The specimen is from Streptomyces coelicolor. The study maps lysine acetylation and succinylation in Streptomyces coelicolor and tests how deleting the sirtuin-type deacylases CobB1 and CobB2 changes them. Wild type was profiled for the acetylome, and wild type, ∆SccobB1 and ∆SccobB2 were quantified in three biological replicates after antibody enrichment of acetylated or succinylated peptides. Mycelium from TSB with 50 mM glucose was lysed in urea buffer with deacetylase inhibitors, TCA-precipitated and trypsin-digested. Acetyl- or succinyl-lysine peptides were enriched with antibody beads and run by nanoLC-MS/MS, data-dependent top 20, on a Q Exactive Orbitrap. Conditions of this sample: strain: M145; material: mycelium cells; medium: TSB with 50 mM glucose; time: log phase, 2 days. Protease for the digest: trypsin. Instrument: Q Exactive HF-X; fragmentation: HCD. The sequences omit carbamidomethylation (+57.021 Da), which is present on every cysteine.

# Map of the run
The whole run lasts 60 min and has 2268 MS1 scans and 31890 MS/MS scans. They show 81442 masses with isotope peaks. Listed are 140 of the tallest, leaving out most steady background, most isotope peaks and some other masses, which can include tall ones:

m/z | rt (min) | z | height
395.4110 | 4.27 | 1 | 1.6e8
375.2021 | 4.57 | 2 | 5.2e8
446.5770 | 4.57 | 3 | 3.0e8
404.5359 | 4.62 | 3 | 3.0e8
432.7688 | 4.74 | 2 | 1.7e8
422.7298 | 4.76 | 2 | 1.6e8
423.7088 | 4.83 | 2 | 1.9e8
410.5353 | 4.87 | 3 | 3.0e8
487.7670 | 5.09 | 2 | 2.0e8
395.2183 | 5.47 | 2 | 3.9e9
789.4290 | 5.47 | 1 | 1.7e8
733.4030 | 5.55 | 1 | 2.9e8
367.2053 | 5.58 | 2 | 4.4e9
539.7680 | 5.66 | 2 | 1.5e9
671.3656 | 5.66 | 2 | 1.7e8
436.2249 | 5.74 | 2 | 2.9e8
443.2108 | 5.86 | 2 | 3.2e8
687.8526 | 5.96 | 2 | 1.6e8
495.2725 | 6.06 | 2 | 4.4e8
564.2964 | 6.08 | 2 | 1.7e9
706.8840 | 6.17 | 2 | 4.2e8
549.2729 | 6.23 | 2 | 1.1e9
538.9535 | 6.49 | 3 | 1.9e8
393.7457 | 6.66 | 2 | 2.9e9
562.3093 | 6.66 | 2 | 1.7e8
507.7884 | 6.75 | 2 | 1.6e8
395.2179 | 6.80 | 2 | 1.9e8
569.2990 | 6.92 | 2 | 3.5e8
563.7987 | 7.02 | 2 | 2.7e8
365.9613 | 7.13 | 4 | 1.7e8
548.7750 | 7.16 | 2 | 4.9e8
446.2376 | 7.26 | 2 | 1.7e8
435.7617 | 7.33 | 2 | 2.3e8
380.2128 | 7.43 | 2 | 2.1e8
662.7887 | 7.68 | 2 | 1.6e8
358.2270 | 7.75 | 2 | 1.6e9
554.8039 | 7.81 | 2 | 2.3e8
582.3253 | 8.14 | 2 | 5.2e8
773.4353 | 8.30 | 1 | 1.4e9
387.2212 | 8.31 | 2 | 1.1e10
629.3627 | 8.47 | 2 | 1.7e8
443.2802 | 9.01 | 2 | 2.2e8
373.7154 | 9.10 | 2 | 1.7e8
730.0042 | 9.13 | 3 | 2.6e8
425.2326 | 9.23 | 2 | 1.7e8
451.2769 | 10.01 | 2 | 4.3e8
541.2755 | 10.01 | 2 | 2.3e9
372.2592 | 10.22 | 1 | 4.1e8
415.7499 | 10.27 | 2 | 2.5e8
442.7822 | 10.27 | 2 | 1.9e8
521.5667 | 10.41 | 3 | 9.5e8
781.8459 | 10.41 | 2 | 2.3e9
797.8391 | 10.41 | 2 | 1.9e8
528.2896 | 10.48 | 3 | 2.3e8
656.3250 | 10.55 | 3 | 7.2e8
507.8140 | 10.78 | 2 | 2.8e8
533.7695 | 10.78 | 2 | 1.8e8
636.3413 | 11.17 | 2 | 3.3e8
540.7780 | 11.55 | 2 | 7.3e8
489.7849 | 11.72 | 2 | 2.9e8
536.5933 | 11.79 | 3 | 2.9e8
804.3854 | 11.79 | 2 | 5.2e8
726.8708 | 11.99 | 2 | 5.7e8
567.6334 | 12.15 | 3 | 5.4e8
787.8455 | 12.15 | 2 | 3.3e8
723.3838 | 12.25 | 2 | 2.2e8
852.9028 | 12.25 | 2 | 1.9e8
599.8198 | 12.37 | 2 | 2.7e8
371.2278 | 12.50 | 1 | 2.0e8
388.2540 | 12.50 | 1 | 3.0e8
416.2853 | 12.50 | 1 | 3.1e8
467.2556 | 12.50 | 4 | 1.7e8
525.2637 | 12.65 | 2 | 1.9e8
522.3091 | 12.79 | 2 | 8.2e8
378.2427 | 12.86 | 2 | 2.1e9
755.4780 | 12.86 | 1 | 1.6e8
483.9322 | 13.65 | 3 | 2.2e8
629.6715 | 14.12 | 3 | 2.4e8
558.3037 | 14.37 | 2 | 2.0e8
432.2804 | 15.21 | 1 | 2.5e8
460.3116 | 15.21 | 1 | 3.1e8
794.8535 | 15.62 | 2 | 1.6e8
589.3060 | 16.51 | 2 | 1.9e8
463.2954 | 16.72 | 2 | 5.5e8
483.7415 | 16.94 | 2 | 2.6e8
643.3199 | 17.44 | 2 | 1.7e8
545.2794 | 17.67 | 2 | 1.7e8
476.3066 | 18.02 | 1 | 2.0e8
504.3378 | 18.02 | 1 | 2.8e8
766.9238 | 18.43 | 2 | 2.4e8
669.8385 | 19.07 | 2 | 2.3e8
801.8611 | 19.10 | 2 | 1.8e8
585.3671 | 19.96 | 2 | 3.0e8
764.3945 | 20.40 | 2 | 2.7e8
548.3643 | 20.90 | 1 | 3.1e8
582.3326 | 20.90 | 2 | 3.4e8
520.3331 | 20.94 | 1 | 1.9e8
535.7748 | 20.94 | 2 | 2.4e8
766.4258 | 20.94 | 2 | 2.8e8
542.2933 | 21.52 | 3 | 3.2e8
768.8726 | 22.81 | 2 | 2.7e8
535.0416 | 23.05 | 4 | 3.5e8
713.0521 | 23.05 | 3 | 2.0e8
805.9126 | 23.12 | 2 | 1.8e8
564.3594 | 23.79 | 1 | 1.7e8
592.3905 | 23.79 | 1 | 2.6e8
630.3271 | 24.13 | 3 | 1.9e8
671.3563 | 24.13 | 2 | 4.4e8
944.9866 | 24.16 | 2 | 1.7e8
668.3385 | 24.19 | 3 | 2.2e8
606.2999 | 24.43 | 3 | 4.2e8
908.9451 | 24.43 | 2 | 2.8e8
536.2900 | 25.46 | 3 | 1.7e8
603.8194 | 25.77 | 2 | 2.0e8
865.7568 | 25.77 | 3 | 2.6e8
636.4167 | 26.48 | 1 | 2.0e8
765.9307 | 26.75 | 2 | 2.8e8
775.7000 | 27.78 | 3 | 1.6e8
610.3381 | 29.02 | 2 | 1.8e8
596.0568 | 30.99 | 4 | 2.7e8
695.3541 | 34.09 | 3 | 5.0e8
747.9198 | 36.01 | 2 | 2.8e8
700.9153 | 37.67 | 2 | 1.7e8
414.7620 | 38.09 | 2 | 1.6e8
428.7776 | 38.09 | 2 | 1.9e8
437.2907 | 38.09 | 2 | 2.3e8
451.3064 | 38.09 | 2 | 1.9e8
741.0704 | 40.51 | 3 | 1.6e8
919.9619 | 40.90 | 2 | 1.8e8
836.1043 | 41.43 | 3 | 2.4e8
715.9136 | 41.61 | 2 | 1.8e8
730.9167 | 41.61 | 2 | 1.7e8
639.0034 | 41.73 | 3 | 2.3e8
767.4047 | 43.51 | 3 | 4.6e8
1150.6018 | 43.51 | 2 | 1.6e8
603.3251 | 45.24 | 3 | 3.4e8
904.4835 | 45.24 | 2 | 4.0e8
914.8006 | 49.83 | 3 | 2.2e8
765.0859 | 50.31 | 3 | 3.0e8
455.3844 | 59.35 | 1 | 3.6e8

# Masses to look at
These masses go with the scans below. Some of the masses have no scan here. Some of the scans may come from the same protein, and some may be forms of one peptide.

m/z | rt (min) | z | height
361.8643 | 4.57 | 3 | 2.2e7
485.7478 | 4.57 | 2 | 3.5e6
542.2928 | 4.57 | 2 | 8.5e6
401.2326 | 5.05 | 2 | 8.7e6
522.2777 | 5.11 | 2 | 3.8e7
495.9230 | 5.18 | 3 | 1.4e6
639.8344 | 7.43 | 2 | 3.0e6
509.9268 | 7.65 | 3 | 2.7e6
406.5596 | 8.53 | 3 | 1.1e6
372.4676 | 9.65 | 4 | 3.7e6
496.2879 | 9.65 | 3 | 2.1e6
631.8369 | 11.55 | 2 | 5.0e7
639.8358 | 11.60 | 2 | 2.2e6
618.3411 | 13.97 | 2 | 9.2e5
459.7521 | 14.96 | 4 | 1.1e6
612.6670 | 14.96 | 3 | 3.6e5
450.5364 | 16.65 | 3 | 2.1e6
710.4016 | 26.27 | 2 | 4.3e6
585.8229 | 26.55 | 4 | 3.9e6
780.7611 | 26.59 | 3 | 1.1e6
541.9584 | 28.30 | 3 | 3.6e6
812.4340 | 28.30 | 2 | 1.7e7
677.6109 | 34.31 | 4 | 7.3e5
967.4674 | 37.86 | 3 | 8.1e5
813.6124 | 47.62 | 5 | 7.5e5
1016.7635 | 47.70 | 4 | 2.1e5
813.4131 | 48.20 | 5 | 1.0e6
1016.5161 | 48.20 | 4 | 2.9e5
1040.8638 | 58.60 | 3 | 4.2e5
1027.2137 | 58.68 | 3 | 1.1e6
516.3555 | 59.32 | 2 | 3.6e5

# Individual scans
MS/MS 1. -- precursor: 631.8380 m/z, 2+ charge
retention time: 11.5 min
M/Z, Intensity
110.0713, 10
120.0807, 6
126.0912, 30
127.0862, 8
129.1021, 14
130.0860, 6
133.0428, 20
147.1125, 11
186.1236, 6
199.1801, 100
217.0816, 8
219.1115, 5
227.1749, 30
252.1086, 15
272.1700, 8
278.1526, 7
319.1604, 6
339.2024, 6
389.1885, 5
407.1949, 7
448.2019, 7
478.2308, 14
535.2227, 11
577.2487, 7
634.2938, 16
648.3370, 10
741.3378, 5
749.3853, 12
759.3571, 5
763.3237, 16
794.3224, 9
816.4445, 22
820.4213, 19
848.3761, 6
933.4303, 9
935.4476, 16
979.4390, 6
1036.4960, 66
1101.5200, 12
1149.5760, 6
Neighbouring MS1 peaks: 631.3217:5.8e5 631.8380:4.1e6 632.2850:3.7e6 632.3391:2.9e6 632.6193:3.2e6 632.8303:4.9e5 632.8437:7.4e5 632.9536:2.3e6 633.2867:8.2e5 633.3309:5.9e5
Top candidate: IITDATK[Acetyl]AEMK
Assignment confidence: very strong, 99%
Source protein: Ketol-acid reductoisomerase (NADP(+)) 1 (ilvC1, Q9Z565)
Labelled peaks: 147.1125 is y1+, 278.1526 is y2+, 407.1949 is y3+, 478.2308 is y4+, 648.3370 is y5+, 749.3853 is y6+, 820.4213 is y7+, 935.4476 is y8+, 1036.4960 is y9+, 1149.5760 is y10+, 227.1749 is b2+, 129.1021 is y1-H2O+, 130.0860 is y1-NH3+, 389.1885 is y3-H2O+, 199.1801 is a2+, 217.0816 is internal TD, 126.0912 is immonium K(ac)-NH3

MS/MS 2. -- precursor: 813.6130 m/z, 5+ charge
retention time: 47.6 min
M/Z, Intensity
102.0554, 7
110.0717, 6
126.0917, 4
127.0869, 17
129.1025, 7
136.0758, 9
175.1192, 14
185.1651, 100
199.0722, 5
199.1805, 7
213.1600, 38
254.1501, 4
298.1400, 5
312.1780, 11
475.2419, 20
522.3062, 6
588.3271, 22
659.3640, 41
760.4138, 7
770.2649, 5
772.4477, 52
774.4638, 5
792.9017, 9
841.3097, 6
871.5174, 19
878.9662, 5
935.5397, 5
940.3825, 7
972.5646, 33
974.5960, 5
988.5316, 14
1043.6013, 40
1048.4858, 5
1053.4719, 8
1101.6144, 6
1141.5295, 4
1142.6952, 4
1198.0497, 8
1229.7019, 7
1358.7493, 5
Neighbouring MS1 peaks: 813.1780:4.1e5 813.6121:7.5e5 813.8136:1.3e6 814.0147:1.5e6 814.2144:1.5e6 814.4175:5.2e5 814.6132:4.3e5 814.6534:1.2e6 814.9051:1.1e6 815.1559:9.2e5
Top candidate: VLGDDVDHMAVSGTK[Acetyl]SMTGHLLGGAGGVESVATVLALYHR picked at isotope +1
Assignment confidence: strong, 90%
Source protein: 3-oxoacyl-[acyl-carrier-protein] synthase 2 (fabF, Q9RDP7)
Labelled peaks: 175.1192 is y1+, 312.1780 is y2+, 475.2419 is y3+, 588.3271 is y4+, 659.3640 is y5+, 772.4477 is y6+, 871.5174 is y7+, 972.5646 is y8+, 1043.6013 is y9+, 522.3062 is y9++, 1229.7019 is y11+, 1358.7493 is y12+, 878.9662 is y18++, 213.1600 is b2+, 1053.4719 is b10+, 185.1651 is a2+, 102.0554 is immonium E, 110.0717 is immonium H, 126.0917 is immonium K(ac)-NH3, 136.0758 is immonium Y

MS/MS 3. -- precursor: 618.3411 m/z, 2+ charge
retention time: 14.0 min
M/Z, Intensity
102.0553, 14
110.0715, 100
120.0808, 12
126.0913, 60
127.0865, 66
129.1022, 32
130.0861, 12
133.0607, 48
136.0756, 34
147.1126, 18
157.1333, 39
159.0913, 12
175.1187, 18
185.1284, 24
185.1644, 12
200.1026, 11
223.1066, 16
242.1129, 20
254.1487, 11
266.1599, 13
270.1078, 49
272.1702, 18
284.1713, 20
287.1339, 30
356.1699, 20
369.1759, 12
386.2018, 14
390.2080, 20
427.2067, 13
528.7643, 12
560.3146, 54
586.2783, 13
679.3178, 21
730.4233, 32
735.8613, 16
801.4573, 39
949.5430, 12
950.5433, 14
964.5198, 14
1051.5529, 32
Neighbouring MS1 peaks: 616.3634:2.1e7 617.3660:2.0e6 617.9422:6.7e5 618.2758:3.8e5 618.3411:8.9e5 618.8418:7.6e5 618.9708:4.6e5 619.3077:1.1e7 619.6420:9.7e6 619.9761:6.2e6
Top candidate: ALSYAK[Acetyl]GIGGTR
Assignment confidence: very strong, 99%
Source protein: Ketol-acid reductoisomerase (NADP(+)) 1 (ilvC1, Q9Z565) (or a close relative)
Labelled peaks: 175.1187 is y1+, 390.2080 is y4+, 560.3146 is y6+, 730.4233 is y7+, 801.4573 is y8+, 964.5198 is y9+, 1051.5529 is y10+, 185.1284 is b2+, 254.1487 is b3-H2O+, 157.1333 is a2+, 126.0913 is immonium K(ac)-NH3, 136.0756 is immonium Y

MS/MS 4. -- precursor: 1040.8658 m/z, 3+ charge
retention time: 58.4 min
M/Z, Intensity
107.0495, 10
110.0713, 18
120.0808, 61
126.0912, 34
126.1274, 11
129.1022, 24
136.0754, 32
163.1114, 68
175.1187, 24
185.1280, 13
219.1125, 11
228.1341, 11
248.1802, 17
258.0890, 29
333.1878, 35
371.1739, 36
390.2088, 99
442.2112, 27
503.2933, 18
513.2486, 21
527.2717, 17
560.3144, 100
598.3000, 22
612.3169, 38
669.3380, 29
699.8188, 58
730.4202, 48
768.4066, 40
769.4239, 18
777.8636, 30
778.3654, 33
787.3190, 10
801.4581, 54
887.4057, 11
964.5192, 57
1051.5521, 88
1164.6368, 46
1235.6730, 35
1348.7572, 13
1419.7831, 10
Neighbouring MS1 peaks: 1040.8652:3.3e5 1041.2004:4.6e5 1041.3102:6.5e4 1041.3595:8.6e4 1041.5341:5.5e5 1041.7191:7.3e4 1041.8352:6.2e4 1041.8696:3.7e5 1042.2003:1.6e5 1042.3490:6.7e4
Compared with scan 3, this peptide measures about 1884.91 Da heavier. Shared peaks include that scan's y1+, y4+, y6+, y7+, y8+, y9+ and y10+.
Top candidate: GVPCIAAVEQDATGNAFALALSYAK[Acetyl]GIGGTR
Assignment confidence: very strong, 99%
Source protein: Ketol-acid reductoisomerase (NADP(+)) 1 (ilvC1, Q9Z565)
Labelled peaks: 175.1187 is y1+, 333.1878 is y3+, 390.2088 is y4+, 503.2933 is y5+, 560.3144 is y6+, 730.4202 is y7+, 801.4581 is y8+, 964.5192 is y9+, 1051.5521 is y10+, 1164.6368 is y11+, 1235.6730 is y12+, 1348.7572 is y13+, 1419.7831 is y14+, 598.3000 is b6+, 669.3380 is b7+, 768.4066 is b8+, 129.1022 is a2+, 185.1280 is internal IA, 219.1125 is internal AF, 228.1341 is internal K[Acetyl]G, 258.0890 is internal PC, 371.1739 is internal PCI, 442.2112 is internal PCIA, 513.2486 is internal PCIAA, 612.3169 is internal PCIAAV, 120.0808 is immonium F, 126.0912 is immonium K(ac)-NH3, 136.0754 is immonium Y

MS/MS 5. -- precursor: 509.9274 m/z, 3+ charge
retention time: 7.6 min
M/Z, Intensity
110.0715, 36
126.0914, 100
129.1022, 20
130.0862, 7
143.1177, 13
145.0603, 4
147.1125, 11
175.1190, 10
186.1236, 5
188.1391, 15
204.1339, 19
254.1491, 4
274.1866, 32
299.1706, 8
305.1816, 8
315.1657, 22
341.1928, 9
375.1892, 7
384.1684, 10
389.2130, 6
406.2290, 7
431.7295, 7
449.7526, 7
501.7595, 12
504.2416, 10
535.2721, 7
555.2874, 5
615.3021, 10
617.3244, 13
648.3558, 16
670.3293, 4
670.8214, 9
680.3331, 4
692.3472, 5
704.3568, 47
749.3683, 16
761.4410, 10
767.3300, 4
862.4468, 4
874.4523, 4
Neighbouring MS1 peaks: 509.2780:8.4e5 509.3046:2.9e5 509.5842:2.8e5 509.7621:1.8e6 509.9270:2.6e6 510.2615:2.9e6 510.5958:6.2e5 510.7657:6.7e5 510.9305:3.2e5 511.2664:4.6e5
Top candidate: K[Acetyl]QDSEHLLETTGK
Assignment confidence: very strong, 99%
Source protein: Ketol-acid reductoisomerase (NADP(+)) 1 (ilvC1, Q9Z565) (or a close relative)
Labelled peaks: 147.1125 is y1+, 204.1339 is y2+, 305.1816 is y3+, 406.2290 is y4+, 535.2721 is y5+, 648.3558 is y6+, 761.4410 is y7+, 449.7526 is y8++, 615.3021 is y11++, 299.1706 is b2+, 767.3300 is b6+, 384.1684 is b6++, 129.1022 is y1-H2O+, 130.0862 is y1-NH3+, 186.1236 is y2-H2O+, 670.3293 is y12-H2O++, 670.8214 is y12-NH3++, 143.1177 is a1+, 110.0715 is immonium H, 126.0914 is immonium K(ac)-NH3

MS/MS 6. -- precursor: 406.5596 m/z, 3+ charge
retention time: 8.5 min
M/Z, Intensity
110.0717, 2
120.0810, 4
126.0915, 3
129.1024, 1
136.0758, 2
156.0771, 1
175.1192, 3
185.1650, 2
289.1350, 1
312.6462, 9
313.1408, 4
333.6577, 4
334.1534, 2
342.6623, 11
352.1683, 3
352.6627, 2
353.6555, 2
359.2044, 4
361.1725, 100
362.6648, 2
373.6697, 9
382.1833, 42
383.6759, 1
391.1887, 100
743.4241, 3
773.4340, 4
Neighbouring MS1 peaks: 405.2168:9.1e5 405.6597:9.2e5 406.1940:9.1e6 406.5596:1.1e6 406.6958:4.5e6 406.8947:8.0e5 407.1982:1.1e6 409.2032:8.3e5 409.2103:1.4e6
Top candidate: unknown

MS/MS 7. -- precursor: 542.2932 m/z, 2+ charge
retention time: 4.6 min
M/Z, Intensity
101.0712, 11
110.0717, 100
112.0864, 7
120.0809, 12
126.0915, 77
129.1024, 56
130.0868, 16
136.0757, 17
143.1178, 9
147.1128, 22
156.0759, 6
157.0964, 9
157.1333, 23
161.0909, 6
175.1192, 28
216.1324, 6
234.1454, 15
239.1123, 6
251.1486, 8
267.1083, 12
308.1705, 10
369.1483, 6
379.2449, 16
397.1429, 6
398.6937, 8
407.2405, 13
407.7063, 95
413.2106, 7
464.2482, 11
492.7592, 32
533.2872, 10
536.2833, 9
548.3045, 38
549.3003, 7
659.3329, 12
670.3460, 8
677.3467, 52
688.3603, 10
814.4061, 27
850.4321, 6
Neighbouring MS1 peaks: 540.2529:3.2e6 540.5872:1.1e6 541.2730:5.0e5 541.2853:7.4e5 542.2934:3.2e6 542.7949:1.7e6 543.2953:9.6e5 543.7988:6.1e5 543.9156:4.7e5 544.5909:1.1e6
Top candidate: VGLHEGSK[Acetyl]SK
Assignment confidence: very strong, 99%
Source protein: Ketol-acid reductoisomerase (NADP(+)) 1 (ilvC1, Q9Z565) (or a close relative)
Labelled peaks: 147.1128 is y1+, 234.1454 is y2+, 548.3045 is y5+, 677.3467 is y6+, 814.4061 is y7+, 407.7063 is y7++, 464.2482 is y8++, 492.7592 is y9++, 157.0964 is b2+, 407.2405 is b4+, 536.2833 is b5+, 130.0868 is y1-NH3+, 216.1324 is y2-H2O+, 659.3329 is y6-H2O+, 129.1024 is a2+, 379.2449 is a4+, 533.2872 is prec-H2O++, 239.1123 is internal HE-CO, 251.1486 is internal LH, 267.1083 is internal HE, 308.1705 is internal GLH, 110.0717 is immonium H, 126.0915 is immonium K(ac)-NH3, 143.1178 is immonium K(ac)

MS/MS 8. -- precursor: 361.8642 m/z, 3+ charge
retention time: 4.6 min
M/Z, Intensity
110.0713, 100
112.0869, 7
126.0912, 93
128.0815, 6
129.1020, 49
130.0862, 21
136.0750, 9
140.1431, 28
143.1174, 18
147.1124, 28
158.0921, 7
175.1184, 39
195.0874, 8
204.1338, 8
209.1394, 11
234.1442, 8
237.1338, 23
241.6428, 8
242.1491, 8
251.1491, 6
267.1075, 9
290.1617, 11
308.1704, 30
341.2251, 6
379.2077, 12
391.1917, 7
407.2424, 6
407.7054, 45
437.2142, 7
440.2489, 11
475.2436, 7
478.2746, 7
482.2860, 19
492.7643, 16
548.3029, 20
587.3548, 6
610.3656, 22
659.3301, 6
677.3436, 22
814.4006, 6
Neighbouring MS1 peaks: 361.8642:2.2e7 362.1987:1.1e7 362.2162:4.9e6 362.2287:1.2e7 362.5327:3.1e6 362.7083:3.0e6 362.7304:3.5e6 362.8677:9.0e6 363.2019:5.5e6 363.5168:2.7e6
The same neutral mass as scan 7, at another charge and at about the same time. Shared peaks include scan 7's b4+, y1+, y2+, y5+, y6+, y7+ and y7++.
Top candidate: VGLHEGSK[Acetyl]SK
Assignment confidence: very strong, 99%
Source protein: Ketol-acid reductoisomerase (NADP(+)) 1 (ilvC1, Q9Z565) (or a close relative)
Labelled peaks: 147.1124 is y1+, 234.1442 is y2+, 548.3029 is y5+, 677.3436 is y6+, 814.4006 is y7+, 407.7054 is y7++, 407.2424 is b4+, 130.0862 is y1-NH3+, 659.3301 is y6-H2O+, 129.1020 is a2+, 251.1491 is internal LH, 267.1075 is internal HE, 308.1704 is internal GLH, 437.2142 is internal GLHE, 110.0713 is immonium H, 126.0912 is immonium K(ac)-NH3, 143.1174 is immonium K(ac)

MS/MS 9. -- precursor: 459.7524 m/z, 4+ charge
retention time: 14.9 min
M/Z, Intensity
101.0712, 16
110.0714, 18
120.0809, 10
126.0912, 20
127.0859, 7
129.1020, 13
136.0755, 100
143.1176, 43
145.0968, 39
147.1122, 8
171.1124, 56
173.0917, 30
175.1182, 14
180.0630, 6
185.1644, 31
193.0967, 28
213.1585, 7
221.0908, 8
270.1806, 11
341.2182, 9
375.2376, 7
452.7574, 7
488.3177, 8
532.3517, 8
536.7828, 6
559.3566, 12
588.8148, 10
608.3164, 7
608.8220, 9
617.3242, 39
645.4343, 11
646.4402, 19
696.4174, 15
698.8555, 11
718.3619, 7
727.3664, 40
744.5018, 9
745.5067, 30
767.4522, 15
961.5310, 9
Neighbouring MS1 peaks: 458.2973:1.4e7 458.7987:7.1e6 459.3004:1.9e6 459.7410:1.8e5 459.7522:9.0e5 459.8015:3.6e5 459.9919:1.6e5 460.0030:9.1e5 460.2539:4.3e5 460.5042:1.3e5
Top candidate: VAVIGYGSQGHAHALSLR
Assignment confidence: very strong, 99%
Source protein: Ketol-acid reductoisomerase (NADP(+)) 1 (ilvC1, Q9Z565) (or a close relative)
Labelled peaks: 175.1182 is y1+, 375.2376 is y3+, 488.3177 is y4+, 559.3566 is y5+, 696.4174 is y6+, 767.4522 is y7+, 452.7574 is y8++, 961.5310 is y9+, 588.8148 is y11++, 617.3242 is y12++, 698.8555 is y13++, 727.3664 is y14++, 171.1124 is b2+, 270.1806 is b3+, 536.7828 is y10-NH3++, 608.3164 is y12-H2O++, 718.3619 is y14-H2O++, 143.1176 is a2+, 185.1644 is internal VI-CO, 193.0967 is internal GY-CO, 213.1585 is internal VI, 221.0908 is internal GY, 341.2182 is internal AVIG, 101.0712 is immonium Q, 110.0714 is immonium H, 136.0755 is immonium Y, 608.8220 is y12-H2O++ iso1

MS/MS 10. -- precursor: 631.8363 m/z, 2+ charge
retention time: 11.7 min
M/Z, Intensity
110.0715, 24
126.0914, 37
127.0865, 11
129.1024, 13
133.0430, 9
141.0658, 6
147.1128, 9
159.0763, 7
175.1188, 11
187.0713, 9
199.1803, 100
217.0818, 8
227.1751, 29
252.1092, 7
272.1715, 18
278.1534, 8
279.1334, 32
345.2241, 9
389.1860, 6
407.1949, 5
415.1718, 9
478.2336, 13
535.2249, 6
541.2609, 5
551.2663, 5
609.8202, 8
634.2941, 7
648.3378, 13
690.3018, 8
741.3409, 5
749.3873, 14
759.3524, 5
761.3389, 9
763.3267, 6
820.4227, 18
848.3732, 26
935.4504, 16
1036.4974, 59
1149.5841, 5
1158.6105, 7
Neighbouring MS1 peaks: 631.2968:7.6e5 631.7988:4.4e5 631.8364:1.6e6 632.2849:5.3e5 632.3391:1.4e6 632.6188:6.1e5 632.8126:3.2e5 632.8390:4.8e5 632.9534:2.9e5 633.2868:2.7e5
The same precursor as scan 1 and at about the same time. Recurring here: scan 1's y3+, y4+, y5+, y6+, y7+, y8+, y9+ and y10+.
Top candidate: IITDATK[Acetyl]AEMK
Assignment confidence: very strong, 99%
Source protein: Ketol-acid reductoisomerase (NADP(+)) 1 (ilvC1, Q9Z565)
Labelled peaks: 147.1128 is y1+, 278.1534 is y2+, 407.1949 is y3+, 478.2336 is y4+, 648.3378 is y5+, 749.3873 is y6+, 820.4227 is y7+, 935.4504 is y8+, 1036.4974 is y9+, 1149.5841 is y10+, 227.1751 is b2+, 129.1024 is y1-H2O+, 389.1860 is y3-H2O+, 199.1803 is a2+, 159.0763 is internal DA-CO, 187.0713 is internal DA, 217.0818 is internal TD, 126.0914 is immonium K(ac)-NH3

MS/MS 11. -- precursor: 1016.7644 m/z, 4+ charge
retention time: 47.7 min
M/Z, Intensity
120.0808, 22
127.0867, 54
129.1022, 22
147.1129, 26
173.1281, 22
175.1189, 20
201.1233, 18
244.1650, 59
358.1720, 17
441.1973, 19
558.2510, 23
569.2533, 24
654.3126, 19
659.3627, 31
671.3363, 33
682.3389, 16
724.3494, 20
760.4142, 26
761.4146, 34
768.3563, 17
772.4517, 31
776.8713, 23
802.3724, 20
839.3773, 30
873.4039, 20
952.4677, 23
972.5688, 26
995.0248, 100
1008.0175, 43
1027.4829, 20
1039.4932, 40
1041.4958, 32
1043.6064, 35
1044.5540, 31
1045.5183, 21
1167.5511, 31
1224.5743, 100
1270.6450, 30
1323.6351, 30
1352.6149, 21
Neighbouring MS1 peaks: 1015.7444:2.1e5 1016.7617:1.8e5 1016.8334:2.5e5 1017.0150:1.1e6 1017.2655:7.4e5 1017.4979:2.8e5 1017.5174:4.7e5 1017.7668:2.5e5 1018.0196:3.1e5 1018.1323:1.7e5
Top candidate: not identified

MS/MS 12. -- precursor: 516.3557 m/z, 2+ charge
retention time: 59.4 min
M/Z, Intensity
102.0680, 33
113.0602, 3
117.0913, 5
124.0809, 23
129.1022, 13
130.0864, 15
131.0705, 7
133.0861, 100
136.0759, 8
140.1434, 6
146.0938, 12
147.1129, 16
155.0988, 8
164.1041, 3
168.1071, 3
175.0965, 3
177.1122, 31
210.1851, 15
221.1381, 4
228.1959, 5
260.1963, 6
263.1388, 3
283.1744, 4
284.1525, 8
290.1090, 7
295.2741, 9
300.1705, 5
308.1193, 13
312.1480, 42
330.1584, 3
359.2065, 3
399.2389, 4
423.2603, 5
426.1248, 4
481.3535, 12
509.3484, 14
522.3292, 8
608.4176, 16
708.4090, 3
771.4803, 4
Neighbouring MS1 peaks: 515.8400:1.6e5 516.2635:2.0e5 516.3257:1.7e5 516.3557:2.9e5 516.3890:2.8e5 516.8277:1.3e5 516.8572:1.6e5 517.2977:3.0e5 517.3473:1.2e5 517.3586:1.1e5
Top candidate: unknown

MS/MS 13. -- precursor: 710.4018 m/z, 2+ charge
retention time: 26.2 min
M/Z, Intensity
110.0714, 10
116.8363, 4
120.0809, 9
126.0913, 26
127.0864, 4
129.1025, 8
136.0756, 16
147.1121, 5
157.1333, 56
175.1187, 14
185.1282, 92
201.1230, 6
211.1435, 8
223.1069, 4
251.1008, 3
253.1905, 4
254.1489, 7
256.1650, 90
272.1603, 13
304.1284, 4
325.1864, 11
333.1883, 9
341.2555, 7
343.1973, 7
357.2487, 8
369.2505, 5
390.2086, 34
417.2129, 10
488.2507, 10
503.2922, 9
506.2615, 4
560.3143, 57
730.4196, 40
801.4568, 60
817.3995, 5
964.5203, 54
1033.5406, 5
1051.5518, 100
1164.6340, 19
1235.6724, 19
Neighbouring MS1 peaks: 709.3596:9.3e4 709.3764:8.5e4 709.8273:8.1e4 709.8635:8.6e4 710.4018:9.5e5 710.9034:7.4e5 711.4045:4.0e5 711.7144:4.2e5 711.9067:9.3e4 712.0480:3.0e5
Compared with scan 3, this peptide measures about 184.12 Da heavier. Shared peaks include scan 3's b2+, y1+, y4+, y6+, y7+, y8+, y9+ and y10+.
Top candidate: ALALSYAK[Acetyl]GIGGTR
Assignment confidence: very strong, 99%
Source protein: Ketol-acid reductoisomerase (NADP(+)) 1 (ilvC1, Q9Z565) (or a close relative)
Labelled peaks: 175.1187 is y1+, 333.1883 is y3+, 390.2086 is y4+, 503.2922 is y5+, 560.3143 is y6+, 730.4196 is y7+, 801.4568 is y8+, 964.5203 is y9+, 1051.5518 is y10+, 1164.6340 is y11+, 1235.6724 is y12+, 185.1282 is b2+, 256.1650 is b3+, 369.2505 is b4+, 1033.5406 is y10-H2O+, 157.1333 is a2+, 341.2555 is a4+, 201.1230 is internal LS, 223.1069 is internal SY-CO, 251.1008 is internal SY, 254.1489 is internal ALS-H2O, 272.1603 is internal ALS, 126.0913 is immonium K(ac)-NH3, 136.0756 is immonium Y

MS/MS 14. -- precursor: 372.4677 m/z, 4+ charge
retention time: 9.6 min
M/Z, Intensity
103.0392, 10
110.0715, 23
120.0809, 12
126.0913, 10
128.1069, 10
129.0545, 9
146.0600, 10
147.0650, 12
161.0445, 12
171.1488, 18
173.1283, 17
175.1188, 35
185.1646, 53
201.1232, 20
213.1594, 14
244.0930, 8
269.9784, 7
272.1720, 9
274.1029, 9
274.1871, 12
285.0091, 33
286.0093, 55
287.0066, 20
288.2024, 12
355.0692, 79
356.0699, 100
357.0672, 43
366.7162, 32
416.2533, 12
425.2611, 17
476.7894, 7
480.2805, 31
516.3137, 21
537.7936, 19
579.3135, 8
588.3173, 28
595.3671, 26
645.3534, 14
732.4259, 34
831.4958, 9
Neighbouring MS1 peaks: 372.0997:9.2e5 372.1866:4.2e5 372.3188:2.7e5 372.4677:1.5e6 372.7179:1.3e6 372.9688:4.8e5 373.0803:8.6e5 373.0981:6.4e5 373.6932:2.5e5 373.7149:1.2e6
Top candidate: LVVTDGAVHK[Acetyl]HIR
Assignment confidence: very strong, 99%
Source protein: Two-component system response-regulator (SCO2281, Q9RKP7)
Labelled peaks: 175.1188 is y1+, 288.2024 is y2+, 425.2611 is y3+, 595.3671 is y4+, 732.4259 is y5+, 366.7162 is y5++, 831.4958 is y6+, 416.2533 is y6++, 480.2805 is y8++, 537.7936 is y9++, 588.3173 is y10++, 213.1594 is b2+, 579.3135 is y10-H2O++, 185.1646 is a2+, 244.0930 is internal DGA, 274.1029 is internal TDG, 110.0715 is immonium H, 126.0913 is immonium K(ac)-NH3

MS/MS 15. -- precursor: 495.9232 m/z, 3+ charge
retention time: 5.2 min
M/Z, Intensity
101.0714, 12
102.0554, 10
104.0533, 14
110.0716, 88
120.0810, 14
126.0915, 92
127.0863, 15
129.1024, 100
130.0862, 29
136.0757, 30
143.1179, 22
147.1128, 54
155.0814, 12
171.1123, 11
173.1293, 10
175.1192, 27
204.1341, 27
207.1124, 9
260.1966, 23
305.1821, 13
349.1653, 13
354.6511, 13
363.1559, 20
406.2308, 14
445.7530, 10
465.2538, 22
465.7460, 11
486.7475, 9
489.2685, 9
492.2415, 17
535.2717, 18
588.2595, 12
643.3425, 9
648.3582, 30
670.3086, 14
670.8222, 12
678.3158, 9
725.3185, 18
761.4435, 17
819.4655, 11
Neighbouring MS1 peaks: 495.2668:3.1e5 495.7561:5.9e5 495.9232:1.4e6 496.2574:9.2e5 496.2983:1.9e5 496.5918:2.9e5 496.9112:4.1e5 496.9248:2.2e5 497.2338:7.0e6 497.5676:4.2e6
Compared with scan 5, this peptide measures about 42.01 Da lighter. The peaks in common include scan 5's y1+, y2+, y3+, y4+, y5+, y6+ and y7+. Moved by the same mass: that scan's b6+ to 725.3185.
Top candidate: KQDSEHLLETTGK
Assignment confidence: very strong, 99%
Source protein: Ketol-acid reductoisomerase (NADP(+)) 1 (ilvC1, Q9Z565) (or a close relative)
Labelled peaks: 147.1128 is y1+, 204.1341 is y2+, 305.1821 is y3+, 406.2308 is y4+, 535.2717 is y5+, 648.3582 is y6+, 761.4435 is y7+, 588.2595 is b5+, 725.3185 is b6+, 129.1024 is y1-H2O+, 130.0862 is y1-NH3+, 670.8222 is y12-NH3++, 120.0810 is b2-H2O++, 354.6511 is b6-NH3++, 101.0714 is immonium Q, 102.0554 is immonium E, 110.0716 is immonium H

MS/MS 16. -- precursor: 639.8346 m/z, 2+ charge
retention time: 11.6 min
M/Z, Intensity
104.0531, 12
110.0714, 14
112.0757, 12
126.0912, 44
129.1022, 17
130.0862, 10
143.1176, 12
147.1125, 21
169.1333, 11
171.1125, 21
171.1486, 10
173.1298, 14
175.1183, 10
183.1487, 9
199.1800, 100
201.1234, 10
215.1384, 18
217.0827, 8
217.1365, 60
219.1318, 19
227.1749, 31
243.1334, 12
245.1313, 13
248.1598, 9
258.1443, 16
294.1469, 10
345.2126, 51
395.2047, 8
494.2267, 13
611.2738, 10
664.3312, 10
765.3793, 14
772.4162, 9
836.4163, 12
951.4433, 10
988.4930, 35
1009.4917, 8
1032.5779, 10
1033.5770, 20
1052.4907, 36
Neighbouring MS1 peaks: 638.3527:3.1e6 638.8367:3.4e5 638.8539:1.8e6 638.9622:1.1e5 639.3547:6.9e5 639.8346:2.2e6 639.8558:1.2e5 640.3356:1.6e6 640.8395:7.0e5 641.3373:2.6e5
Against scan 1, the neutral mass is about 15.99 Da heavier. The peaks in common include that scan's b2+ and y1+. Shifted by that mass: that scan's y2+ to 294.1469, y4+ to 494.2267, y5+ to 664.3312, y6+ to 765.3793, y7+ to 836.4163.
Top candidate: IITDATK[Acetyl]AEM[Oxidation]K
Assignment confidence: very strong, 99%
Source protein: Ketol-acid reductoisomerase (NADP(+)) 1 (ilvC1, Q9Z565)
Labelled peaks: 147.1125 is y1+, 294.1469 is y2+, 494.2267 is y4+, 664.3312 is y5+, 765.3793 is y6+, 836.4163 is y7+, 951.4433 is y8+, 1052.4907 is y9+, 227.1749 is b2+, 129.1022 is y1-H2O+, 130.0862 is y1-NH3+, 772.4162 is y7-CH4SO+, 988.4930 is y9-CH4SO+, 199.1800 is a2+, 104.0531 is immonium M, 126.0912 is immonium K(ac)-NH3, 143.1176 is immonium K(ac)

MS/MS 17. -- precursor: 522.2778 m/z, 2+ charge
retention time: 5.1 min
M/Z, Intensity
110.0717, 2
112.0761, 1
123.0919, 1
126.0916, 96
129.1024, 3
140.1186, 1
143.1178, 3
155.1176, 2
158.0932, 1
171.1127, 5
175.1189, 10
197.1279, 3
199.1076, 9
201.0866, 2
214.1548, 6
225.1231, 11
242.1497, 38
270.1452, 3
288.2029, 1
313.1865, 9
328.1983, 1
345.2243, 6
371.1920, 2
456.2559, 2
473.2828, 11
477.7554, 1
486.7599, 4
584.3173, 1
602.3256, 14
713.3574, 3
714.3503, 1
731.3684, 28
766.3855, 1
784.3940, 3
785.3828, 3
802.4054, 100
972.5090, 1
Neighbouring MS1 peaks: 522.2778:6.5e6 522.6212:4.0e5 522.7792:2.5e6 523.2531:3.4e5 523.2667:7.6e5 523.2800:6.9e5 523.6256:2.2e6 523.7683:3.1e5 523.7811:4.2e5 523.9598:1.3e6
Top candidate: AK[Acetyl]AEEQGLR
Assignment confidence: very strong, 99%
Source protein: Ketol-acid reductoisomerase (NADP(+)) 1 (ilvC1, Q9Z565) (or a close relative)
Labelled peaks: 175.1189 is y1+, 288.2029 is y2+, 345.2243 is y3+, 473.2828 is y4+, 602.3256 is y5+, 731.3684 is y6+, 802.4054 is y7+, 972.5090 is y8+, 486.7599 is y8++, 242.1497 is b2+, 313.1865 is b3+, 158.0932 is y1-NH3+, 328.1983 is y3-NH3+, 456.2559 is y4-NH3+, 584.3173 is y5-H2O+, 713.3574 is y6-H2O+, 784.3940 is y7-H2O+, 785.3828 is y7-NH3+, 477.7554 is y8-H2O++, 225.1231 is b2-NH3+, 214.1548 is a2+, 171.1127 is internal GL, 201.0866 is internal AE, 371.1920 is internal K[Acetyl]AE, 126.0916 is immonium K(ac)-NH3, 143.1178 is immonium K(ac)

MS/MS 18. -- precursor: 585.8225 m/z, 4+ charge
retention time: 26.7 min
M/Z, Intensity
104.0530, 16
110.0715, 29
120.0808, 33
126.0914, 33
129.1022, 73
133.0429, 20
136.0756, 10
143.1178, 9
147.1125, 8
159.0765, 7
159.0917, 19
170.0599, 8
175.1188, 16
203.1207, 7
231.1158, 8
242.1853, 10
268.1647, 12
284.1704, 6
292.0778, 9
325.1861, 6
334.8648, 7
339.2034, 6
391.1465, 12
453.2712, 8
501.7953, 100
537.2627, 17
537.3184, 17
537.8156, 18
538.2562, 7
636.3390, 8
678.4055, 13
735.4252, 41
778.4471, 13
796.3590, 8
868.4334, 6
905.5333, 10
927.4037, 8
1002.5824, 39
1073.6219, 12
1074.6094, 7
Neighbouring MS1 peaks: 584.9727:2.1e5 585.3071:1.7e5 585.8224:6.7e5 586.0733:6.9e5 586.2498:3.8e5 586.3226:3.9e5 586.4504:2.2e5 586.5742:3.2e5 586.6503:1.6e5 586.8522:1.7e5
Top candidate: IKPPAGVDVCMVAPK[Acetyl]GPGHLVR
Assignment confidence: strong, 90%
Source protein: Ketol-acid reductoisomerase (NADP(+)) 1 (ilvC1, Q9Z565)
Labelled peaks: 175.1188 is y1+, 678.4055 is y6+, 735.4252 is y7+, 905.5333 is y8+, 453.2712 is y8++, 1002.5824 is y9+, 501.7953 is y9++, 334.8648 is y9+++, 1073.6219 is y10+, 537.3184 is y10++, 242.1853 is b2+, 778.4471 is b8+, 203.1207 is internal MV-CO, 231.1158 is internal MV, 268.1647 is internal PK[Acetyl], 292.0778 is internal CM, 325.1861 is internal PK[Acetyl]G, 339.2034 is internal APK[Acetyl], 391.1465 is internal VCM, 537.2627 is internal PPAGVD, 104.0530 is immonium M, 110.0715 is immonium H, 126.0914 is immonium K(ac)-NH3, 133.0429 is immonium C(cam), 143.1178 is immonium K(ac), 537.8156 is y10++ iso1

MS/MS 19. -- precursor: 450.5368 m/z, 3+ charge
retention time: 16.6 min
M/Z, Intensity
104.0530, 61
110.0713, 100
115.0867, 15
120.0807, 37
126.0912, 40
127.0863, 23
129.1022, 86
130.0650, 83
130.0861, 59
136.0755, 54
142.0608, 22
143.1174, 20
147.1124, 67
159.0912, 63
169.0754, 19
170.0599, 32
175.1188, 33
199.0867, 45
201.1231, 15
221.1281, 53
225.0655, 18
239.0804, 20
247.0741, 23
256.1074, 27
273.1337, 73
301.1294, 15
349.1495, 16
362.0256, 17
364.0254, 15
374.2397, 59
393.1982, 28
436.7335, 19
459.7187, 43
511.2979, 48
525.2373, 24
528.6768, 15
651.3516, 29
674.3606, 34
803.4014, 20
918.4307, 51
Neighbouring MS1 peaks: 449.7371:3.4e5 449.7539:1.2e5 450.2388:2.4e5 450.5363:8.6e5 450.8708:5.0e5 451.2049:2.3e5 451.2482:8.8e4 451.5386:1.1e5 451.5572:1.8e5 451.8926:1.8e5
Top candidate: NWMDEYHGGLK
Assignment confidence: very strong, 99%
Source protein: Ketol-acid reductoisomerase (NADP(+)) 1 (ilvC1, Q9Z565) (or a close relative)
Labelled peaks: 147.1124 is y1+, 374.2397 is y4+, 511.2979 is y5+, 674.3606 is y6+, 803.4014 is y7+, 918.4307 is y8+, 459.7187 is y8++, 525.2373 is y9++, 301.1294 is b2+, 129.1022 is y1-H2O+, 130.0861 is y1-NH3+, 393.1982 is y7-H2O++, 273.1337 is a2+, 247.0741 is internal MD, 104.0530 is immonium M, 110.0713 is immonium H, 136.0755 is immonium Y, 159.0912 is immonium W

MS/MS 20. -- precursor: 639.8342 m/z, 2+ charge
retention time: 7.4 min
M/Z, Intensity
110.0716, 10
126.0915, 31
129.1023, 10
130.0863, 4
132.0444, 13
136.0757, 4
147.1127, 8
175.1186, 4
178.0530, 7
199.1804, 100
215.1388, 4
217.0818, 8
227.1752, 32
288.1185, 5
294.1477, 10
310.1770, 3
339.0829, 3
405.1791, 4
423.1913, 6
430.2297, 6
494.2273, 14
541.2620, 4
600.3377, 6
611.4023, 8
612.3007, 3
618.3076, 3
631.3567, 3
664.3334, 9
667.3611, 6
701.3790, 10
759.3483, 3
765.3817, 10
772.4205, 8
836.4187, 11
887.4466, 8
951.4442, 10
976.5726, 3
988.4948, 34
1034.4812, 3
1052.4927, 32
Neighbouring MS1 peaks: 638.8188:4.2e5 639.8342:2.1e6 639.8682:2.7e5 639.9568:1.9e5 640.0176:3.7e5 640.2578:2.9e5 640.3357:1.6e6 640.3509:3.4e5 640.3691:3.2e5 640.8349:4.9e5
The same precursor as scan 16, but 4 min earlier. The peaks in common include that scan's y1+, y2+, y4+, y5+, y6+, y7+, y8+ and y9+.
Top candidate: IITDATK[Acetyl]AEM[Oxidation]K
Assignment confidence: very strong, 99%
Source protein: Ketol-acid reductoisomerase (NADP(+)) 1 (ilvC1, Q9Z565)
Labelled peaks: 147.1127 is y1+, 294.1477 is y2+, 423.1913 is y3+, 494.2273 is y4+, 664.3334 is y5+, 765.3817 is y6+, 836.4187 is y7+, 951.4442 is y8+, 1052.4927 is y9+, 227.1752 is b2+, 129.1023 is y1-H2O+, 130.0863 is y1-NH3+, 405.1791 is y3-H2O+, 430.2297 is y4-CH4SO+, 600.3377 is y5-CH4SO+, 701.3790 is y6-CH4SO+, 772.4205 is y7-CH4SO+, 887.4466 is y8-CH4SO+, 988.4948 is y9-CH4SO+, 1034.4812 is y9-H2O+, 199.1804 is a2+, 215.1388 is internal IT, 217.0818 is internal TD, 288.1185 is internal TDA, 126.0915 is immonium K(ac)-NH3

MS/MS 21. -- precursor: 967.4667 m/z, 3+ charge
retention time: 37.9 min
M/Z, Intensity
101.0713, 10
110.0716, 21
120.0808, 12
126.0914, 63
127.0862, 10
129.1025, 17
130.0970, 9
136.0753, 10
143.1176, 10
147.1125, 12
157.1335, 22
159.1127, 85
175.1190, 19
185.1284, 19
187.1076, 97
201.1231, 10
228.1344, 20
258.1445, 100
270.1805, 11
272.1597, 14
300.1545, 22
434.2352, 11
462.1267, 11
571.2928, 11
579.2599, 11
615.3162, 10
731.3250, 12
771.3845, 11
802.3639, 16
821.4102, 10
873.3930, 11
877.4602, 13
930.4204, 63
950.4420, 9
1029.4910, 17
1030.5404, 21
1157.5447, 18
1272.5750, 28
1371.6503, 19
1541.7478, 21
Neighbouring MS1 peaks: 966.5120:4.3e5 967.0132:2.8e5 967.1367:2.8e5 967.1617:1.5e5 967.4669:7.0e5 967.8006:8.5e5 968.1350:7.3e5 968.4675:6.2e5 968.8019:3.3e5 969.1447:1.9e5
Top candidate: SVALDCDADTVLVK[Acetyl]VDQVGAACHTGTR
Assignment confidence: very strong, 99%
Source protein: Phosphoribosyl-AMP cyclohydrolase (hisI, Q9S2U1)
Labelled peaks: 175.1190 is y1+, 434.2352 is y4+, 571.2928 is y5+, 731.3250 is y6+, 802.3639 is y7+, 873.3930 is y8+, 930.4204 is y9+, 1029.4910 is y10+, 1157.5447 is y11+, 1272.5750 is y12+, 1371.6503 is y13+, 1541.7478 is y14+, 771.3845 is y14++, 877.4602 is y16++, 187.1076 is b2+, 258.1445 is b3+, 159.1127 is a2+, 157.1335 is internal AL-CO, 185.1284 is internal AL, 201.1231 is internal TV, 228.1344 is internal QV, 270.1805 is internal VK[Acetyl], 300.1545 is internal ALD, 462.1267 is internal DCDA, 101.0713 is immonium Q, 110.0716 is immonium H, 126.0914 is immonium K(ac)-NH3, 143.1176 is immonium K(ac)

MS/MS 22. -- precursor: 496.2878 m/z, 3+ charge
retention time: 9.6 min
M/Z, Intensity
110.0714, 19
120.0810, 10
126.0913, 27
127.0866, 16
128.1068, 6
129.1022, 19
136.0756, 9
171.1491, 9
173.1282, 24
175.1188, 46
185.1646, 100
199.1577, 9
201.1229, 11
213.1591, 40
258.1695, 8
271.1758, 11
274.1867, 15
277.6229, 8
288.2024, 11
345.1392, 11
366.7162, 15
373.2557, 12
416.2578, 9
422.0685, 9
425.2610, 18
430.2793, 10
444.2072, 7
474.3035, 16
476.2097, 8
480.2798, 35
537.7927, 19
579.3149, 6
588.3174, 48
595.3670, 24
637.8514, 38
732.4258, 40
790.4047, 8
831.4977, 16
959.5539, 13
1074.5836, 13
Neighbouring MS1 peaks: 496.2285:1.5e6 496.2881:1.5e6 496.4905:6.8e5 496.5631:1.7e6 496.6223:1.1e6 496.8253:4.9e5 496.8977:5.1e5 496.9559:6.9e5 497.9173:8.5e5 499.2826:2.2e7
Same neutral mass as scan 14, in a different charge state and at about the same time. Recurring here: scan 14's y3+, y4+, y5+, y5++, y6+, y8++, y9++ and y10++.
Top candidate: LVVTDGAVHK[Acetyl]HIR
Assignment confidence: very strong, 99%
Source protein: Two-component system response-regulator (SCO2281, Q9RKP7)
Labelled peaks: 175.1188 is y1+, 288.2024 is y2+, 425.2610 is y3+, 595.3670 is y4+, 732.4258 is y5+, 366.7162 is y5++, 831.4977 is y6+, 959.5539 is y8+, 480.2798 is y8++, 1074.5836 is y9+, 537.7927 is y9++, 588.3174 is y10++, 637.8514 is y11++, 213.1591 is b2+, 271.1758 is y2-NH3+, 579.3149 is y10-H2O++, 185.1646 is a2+, 173.1282 is internal VT-CO, 201.1229 is internal VT, 345.1392 is internal TDGA, 110.0714 is immonium H, 126.0913 is immonium K(ac)-NH3

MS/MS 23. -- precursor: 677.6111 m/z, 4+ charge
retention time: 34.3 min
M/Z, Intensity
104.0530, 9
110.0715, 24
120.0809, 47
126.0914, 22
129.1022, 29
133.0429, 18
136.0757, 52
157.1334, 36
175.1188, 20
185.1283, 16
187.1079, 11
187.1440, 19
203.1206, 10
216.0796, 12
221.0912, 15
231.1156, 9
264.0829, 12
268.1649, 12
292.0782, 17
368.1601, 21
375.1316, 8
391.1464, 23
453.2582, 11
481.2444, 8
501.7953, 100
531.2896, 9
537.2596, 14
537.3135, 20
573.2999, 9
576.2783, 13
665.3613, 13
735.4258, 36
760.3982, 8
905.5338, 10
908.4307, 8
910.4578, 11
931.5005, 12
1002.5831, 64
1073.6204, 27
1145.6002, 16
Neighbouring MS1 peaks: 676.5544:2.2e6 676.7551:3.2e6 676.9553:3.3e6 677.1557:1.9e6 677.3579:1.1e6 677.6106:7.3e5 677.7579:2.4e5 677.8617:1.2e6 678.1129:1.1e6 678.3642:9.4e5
Against scan 18, this peptide measures about 367.15 Da heavier. The peaks in common include scan 18's y1+, y7+, y8+, y9+, y9++, y10+ and y10++. Shifted by that mass: scan 18's b8+ to 1145.6002 (b11+ here).
Top candidate: YGFIKPPAGVDVCMVAPK[Acetyl]GPGHLVR
Assignment confidence: strong, 90%
Source protein: Ketol-acid reductoisomerase (NADP(+)) 1 (ilvC1, Q9Z565)
Labelled peaks: 175.1188 is y1+, 735.4258 is y7+, 905.5338 is y8+, 1002.5831 is y9+, 501.7953 is y9++, 1073.6204 is y10+, 537.3135 is y10++, 221.0912 is b2+, 368.1601 is b3+, 481.2444 is b4+, 931.5005 is b9+, 1145.6002 is b11+, 573.2999 is b11++, 203.1206 is internal MV-CO, 231.1156 is internal MV, 264.0829 is internal CM-CO, 268.1649 is internal PK[Acetyl], 292.0782 is internal CM, 375.1316 is internal DVC, 391.1464 is internal VCM, 104.0530 is immonium M, 110.0715 is immonium H, 120.0809 is immonium F, 126.0914 is immonium K(ac)-NH3, 133.0429 is immonium C(cam), 136.0757 is immonium Y

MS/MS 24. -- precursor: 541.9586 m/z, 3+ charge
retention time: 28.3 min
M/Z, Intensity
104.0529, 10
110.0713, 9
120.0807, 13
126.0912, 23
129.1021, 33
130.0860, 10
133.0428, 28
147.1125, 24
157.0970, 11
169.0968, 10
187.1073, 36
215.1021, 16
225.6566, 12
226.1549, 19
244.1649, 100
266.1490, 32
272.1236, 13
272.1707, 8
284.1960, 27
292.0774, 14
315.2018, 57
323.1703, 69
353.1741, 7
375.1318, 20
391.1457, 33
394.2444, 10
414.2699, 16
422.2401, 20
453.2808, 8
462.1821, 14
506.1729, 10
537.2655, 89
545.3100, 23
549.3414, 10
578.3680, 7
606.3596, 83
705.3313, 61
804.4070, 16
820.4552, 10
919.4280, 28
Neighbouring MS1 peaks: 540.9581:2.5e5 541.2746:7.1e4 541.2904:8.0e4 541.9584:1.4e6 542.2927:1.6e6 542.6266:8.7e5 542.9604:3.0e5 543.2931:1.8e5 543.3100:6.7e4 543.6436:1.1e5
Top candidate: IK[Acetyl]PPAGVDVCMVAPK
Assignment confidence: very strong, 99%
Source protein: Ketol-acid reductoisomerase (NADP(+)) 1 (ilvC1, Q9Z565)
Labelled peaks: 147.1125 is y1+, 244.1649 is y2+, 315.2018 is y3+, 414.2699 is y4+, 545.3100 is y5+, 353.1741 is y6++, 804.4070 is y7+, 919.4280 is y8+, 284.1960 is b2+, 549.3414 is b5+, 606.3596 is b6+, 820.4552 is b8+, 129.1021 is y1-H2O+, 130.0860 is y1-NH3+, 226.1549 is y2-H2O+, 578.3680 is a6+, 157.0970 is internal GV, 169.0968 is internal PA, 187.1073 is internal VD-CO, 215.1021 is internal VD, 266.1490 is internal PPA, 272.1236 is internal GVD, 292.0774 is internal CM, 323.1703 is internal PPAG, 375.1318 is internal DVC, 391.1457 is internal VCM, 422.2401 is internal PPAGV, 462.1821 is internal CMVA, 506.1729 is internal DVCM, 537.2655 is internal PPAGVD, 104.0529 is immonium M, 126.0912 is immonium K(ac)-NH3, 133.0428 is immonium C(cam)

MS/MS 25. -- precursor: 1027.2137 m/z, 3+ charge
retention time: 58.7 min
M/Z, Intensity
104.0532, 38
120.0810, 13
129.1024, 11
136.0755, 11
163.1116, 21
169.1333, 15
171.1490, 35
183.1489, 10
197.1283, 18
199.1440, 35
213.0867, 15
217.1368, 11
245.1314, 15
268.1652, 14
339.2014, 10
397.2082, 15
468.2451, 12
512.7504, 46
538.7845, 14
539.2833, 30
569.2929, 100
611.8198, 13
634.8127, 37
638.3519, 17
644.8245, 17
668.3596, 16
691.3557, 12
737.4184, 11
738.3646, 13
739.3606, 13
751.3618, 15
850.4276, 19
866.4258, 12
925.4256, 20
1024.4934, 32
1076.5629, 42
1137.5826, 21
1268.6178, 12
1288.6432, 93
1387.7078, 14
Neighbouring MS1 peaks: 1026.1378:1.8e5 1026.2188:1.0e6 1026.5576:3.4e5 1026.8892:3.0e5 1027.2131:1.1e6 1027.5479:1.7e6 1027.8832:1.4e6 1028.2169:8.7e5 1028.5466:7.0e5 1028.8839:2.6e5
Top candidate: VVPVAEAAAEADVIMILVPDPIQAEVYEK
Assignment confidence: strong, 90%
Source protein: Ketol-acid reductoisomerase (NADP(+)) 1 (ilvC1, Q9Z565) (or a close relative)
Labelled peaks: 738.3646 is y6+, 866.4258 is y7+, 1076.5629 is y9+, 538.7845 is y9++, 1288.6432 is y11+, 644.8245 is y11++, 1387.7078 is y12+, 199.1440 is b2+, 737.4184 is b8+, 129.1024 is y1-H2O+, 171.1490 is a2+, 268.1652 is internal PVA, 339.2014 is internal PIQ, 397.2082 is internal PVAE, 468.2451 is internal PVAEA, 539.2833 is internal PIQAE, 638.3519 is internal PIQAEV, 104.0532 is immonium M, 136.0755 is immonium Y

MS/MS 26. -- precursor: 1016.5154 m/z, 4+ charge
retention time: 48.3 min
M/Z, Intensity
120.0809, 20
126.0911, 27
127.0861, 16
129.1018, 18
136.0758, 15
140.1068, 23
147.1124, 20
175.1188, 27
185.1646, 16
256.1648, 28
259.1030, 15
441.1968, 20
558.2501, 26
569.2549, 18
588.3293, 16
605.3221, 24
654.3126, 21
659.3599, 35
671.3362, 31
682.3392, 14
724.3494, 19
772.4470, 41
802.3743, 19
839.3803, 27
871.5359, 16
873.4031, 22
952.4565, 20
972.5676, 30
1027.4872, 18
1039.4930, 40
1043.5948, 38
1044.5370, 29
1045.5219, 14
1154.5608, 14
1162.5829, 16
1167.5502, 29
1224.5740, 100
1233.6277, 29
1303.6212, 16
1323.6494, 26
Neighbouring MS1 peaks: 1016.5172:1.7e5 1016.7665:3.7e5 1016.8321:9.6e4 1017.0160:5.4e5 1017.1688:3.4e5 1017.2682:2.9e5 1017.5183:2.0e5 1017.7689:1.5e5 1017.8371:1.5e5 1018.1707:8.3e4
Top candidate: VLGDDVDHMAVSGTK[Acetyl]SMTGHLLGGAGGVESVATVLALYHR
Assignment confidence: weak, 60%
Close rivals: something else, weak, 40%
Source protein: 3-oxoacyl-[acyl-carrier-protein] synthase 2 (fabF, Q9RDP7), if the peptide is right
Labelled peaks: 175.1188 is y1+, 588.3293 is y4+, 659.3599 is y5+, 772.4470 is y6+, 972.5676 is y8+, 1043.5948 is y9+, 1303.6212 is b27++, 185.1646 is a2+, 126.0911 is immonium K(ac)-NH3, 136.0758 is immonium Y

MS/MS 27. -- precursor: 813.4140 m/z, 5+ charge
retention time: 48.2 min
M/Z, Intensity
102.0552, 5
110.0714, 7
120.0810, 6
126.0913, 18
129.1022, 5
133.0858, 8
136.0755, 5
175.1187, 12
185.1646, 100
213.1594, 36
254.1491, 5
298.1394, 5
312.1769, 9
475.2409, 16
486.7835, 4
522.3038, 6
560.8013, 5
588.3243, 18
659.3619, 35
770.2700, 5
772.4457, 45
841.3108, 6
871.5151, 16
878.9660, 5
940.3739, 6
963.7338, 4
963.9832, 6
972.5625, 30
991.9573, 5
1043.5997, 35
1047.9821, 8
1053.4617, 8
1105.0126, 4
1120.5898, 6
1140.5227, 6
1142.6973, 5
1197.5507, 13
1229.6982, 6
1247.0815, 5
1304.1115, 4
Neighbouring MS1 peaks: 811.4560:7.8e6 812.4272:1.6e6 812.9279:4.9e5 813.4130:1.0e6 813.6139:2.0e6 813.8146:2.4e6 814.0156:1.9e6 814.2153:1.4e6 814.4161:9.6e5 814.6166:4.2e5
Top candidate: VLGDDVDHMAVSGTK[Acetyl]SMTGHLLGGAGGVESVATVLALYHR
Assignment confidence: strong, 90%
Source protein: 3-oxoacyl-[acyl-carrier-protein] synthase 2 (fabF, Q9RDP7)
Labelled peaks: 175.1187 is y1+, 312.1769 is y2+, 475.2409 is y3+, 588.3243 is y4+, 659.3619 is y5+, 772.4457 is y6+, 871.5151 is y7+, 972.5625 is y8+, 486.7835 is y8++, 1043.5997 is y9+, 522.3038 is y9++, 1229.6982 is y11+, 878.9660 is y18++, 213.1594 is b2+, 1053.4617 is b10+, 185.1646 is a2+, 102.0552 is immonium E, 110.0714 is immonium H, 126.0913 is immonium K(ac)-NH3, 136.0755 is immonium Y

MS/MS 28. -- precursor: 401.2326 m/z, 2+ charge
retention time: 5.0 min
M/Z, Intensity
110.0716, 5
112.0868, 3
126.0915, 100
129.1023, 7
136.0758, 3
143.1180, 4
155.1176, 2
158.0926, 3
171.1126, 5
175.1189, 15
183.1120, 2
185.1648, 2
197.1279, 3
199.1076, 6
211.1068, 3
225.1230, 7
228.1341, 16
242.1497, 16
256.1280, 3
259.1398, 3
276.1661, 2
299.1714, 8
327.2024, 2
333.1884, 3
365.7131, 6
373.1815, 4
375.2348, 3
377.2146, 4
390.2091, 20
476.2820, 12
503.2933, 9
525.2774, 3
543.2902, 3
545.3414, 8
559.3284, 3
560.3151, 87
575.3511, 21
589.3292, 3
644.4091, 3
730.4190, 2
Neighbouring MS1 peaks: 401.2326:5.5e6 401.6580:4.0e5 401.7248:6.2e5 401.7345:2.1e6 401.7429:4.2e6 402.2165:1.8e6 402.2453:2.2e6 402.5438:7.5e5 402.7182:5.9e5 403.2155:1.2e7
Compared with scan 3, this peptide measures about 434.22 Da lighter. The peaks in common include scan 3's y1+, y4+, y6+ and y7+.
Top candidate: AK[Acetyl]GIGGTR
Assignment confidence: very strong, 99%
Source protein: Ketol-acid reductoisomerase (NADP(+)) 1 (ilvC1, Q9Z565) (or a close relative)
Labelled peaks: 175.1189 is y1+, 276.1661 is y2+, 333.1884 is y3+, 390.2091 is y4+, 503.2933 is y5+, 560.3151 is y6+, 730.4190 is y7+, 365.7131 is y7++, 242.1497 is b2+, 299.1714 is b3+, 158.0926 is y1-NH3+, 259.1398 is y2-NH3+, 373.1815 is y4-NH3+, 543.2902 is y6-NH3+, 225.1230 is b2-NH3+, 171.1126 is internal GI, 228.1341 is internal K[Acetyl]G, 112.0868 is immonium R-NH3, 126.0915 is immonium K(ac)-NH3, 143.1180 is immonium K(ac)

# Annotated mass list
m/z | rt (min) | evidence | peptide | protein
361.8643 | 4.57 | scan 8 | VGLHEGSK[Acetyl]SK | ilvC1 (or a close relative)
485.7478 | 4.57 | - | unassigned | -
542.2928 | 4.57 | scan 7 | VGLHEGSK[Acetyl]SK | ilvC1 (or a close relative)
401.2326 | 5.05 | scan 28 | AK[Acetyl]GIGGTR | ilvC1 (or a close relative)
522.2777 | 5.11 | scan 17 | AK[Acetyl]AEEQGLR | ilvC1 (or a close relative)
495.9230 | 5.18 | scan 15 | KQDSEHLLETTGK | ilvC1 (or a close relative)
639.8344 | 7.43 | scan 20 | IITDATK[Acetyl]AEM[Oxidation]K | ilvC1
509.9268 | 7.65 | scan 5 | K[Acetyl]QDSEHLLETTGK | ilvC1 (or a close relative)
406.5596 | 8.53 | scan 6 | unassigned | -
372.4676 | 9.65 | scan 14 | LVVTDGAVHK[Acetyl]HIR | Two-component system response-regulator (Q9RKP7)
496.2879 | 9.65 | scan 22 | LVVTDGAVHK[Acetyl]HIR | Two-component system response-regulator (Q9RKP7)
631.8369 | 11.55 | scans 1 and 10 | IITDATK[Acetyl]AEMK | ilvC1
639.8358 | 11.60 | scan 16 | IITDATK[Acetyl]AEM[Oxidation]K | ilvC1
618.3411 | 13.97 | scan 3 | ALSYAK[Acetyl]GIGGTR | ilvC1 (or a close relative)
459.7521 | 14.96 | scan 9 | VAVIGYGSQGHAHALSLR | ilvC1 (or a close relative)
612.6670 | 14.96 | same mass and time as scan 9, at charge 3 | VAVIGYGSQGHAHALSLR | ilvC1 (or a close relative)
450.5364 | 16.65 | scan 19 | NWMDEYHGGLK | ilvC1 (or a close relative)
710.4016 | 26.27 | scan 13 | ALALSYAK[Acetyl]GIGGTR | ilvC1 (or a close relative)
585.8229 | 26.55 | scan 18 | IKPPAGVDVCMVAPK[Acetyl]GPGHLVR | ilvC1
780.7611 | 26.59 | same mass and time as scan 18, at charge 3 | IKPPAGVDVCMVAPK[Acetyl]GPGHLVR | ilvC1
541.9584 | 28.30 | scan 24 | IK[Acetyl]PPAGVDVCMVAPK | ilvC1
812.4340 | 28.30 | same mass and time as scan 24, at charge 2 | IK[Acetyl]PPAGVDVCMVAPK | ilvC1
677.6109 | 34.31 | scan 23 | YGFIKPPAGVDVCMVAPK[Acetyl]GPGHLVR | ilvC1
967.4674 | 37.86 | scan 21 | SVALDCDADTVLVK[Acetyl]VDQVGAACHTGTR | hisI
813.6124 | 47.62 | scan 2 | VLGDDVDHMAVSGTK[Acetyl]SMTGHLLGGAGGVESVATVLALYHR picked at isotope +1 | fabF
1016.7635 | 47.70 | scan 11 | unassigned | -
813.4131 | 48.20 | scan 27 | VLGDDVDHMAVSGTK[Acetyl]SMTGHLLGGAGGVESVATVLALYHR | fabF
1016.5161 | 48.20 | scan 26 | VLGDDVDHMAVSGTK[Acetyl]SMTGHLLGGAGGVESVATVLALYHR (uncertain) | fabF, if the peptide is right
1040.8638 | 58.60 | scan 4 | GVPCIAAVEQDATGNAFALALSYAK[Acetyl]GIGGTR | ilvC1
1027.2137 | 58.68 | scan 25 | VVPVAEAAAEADVIMILVPDPIQAEVYEK | ilvC1 (or a close relative)
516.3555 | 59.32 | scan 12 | unassigned | -

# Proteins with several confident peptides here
- Scans 1, 3, 4, 5, 7, 8, 9, 10, 13, 15, 16, 17, 18, 19, 20, 23, 24, 25 and 28: 14 peptides of Ketol-acid reductoisomerase (NADP(+)) 1 (ilvC1, Q9Z565). These scans cover residues 20-37, 45-92, 114-138, 146-176, 266-276, 290-300 and 307-319 of its 332 residues. 9 of the peptides could also come from a close relative.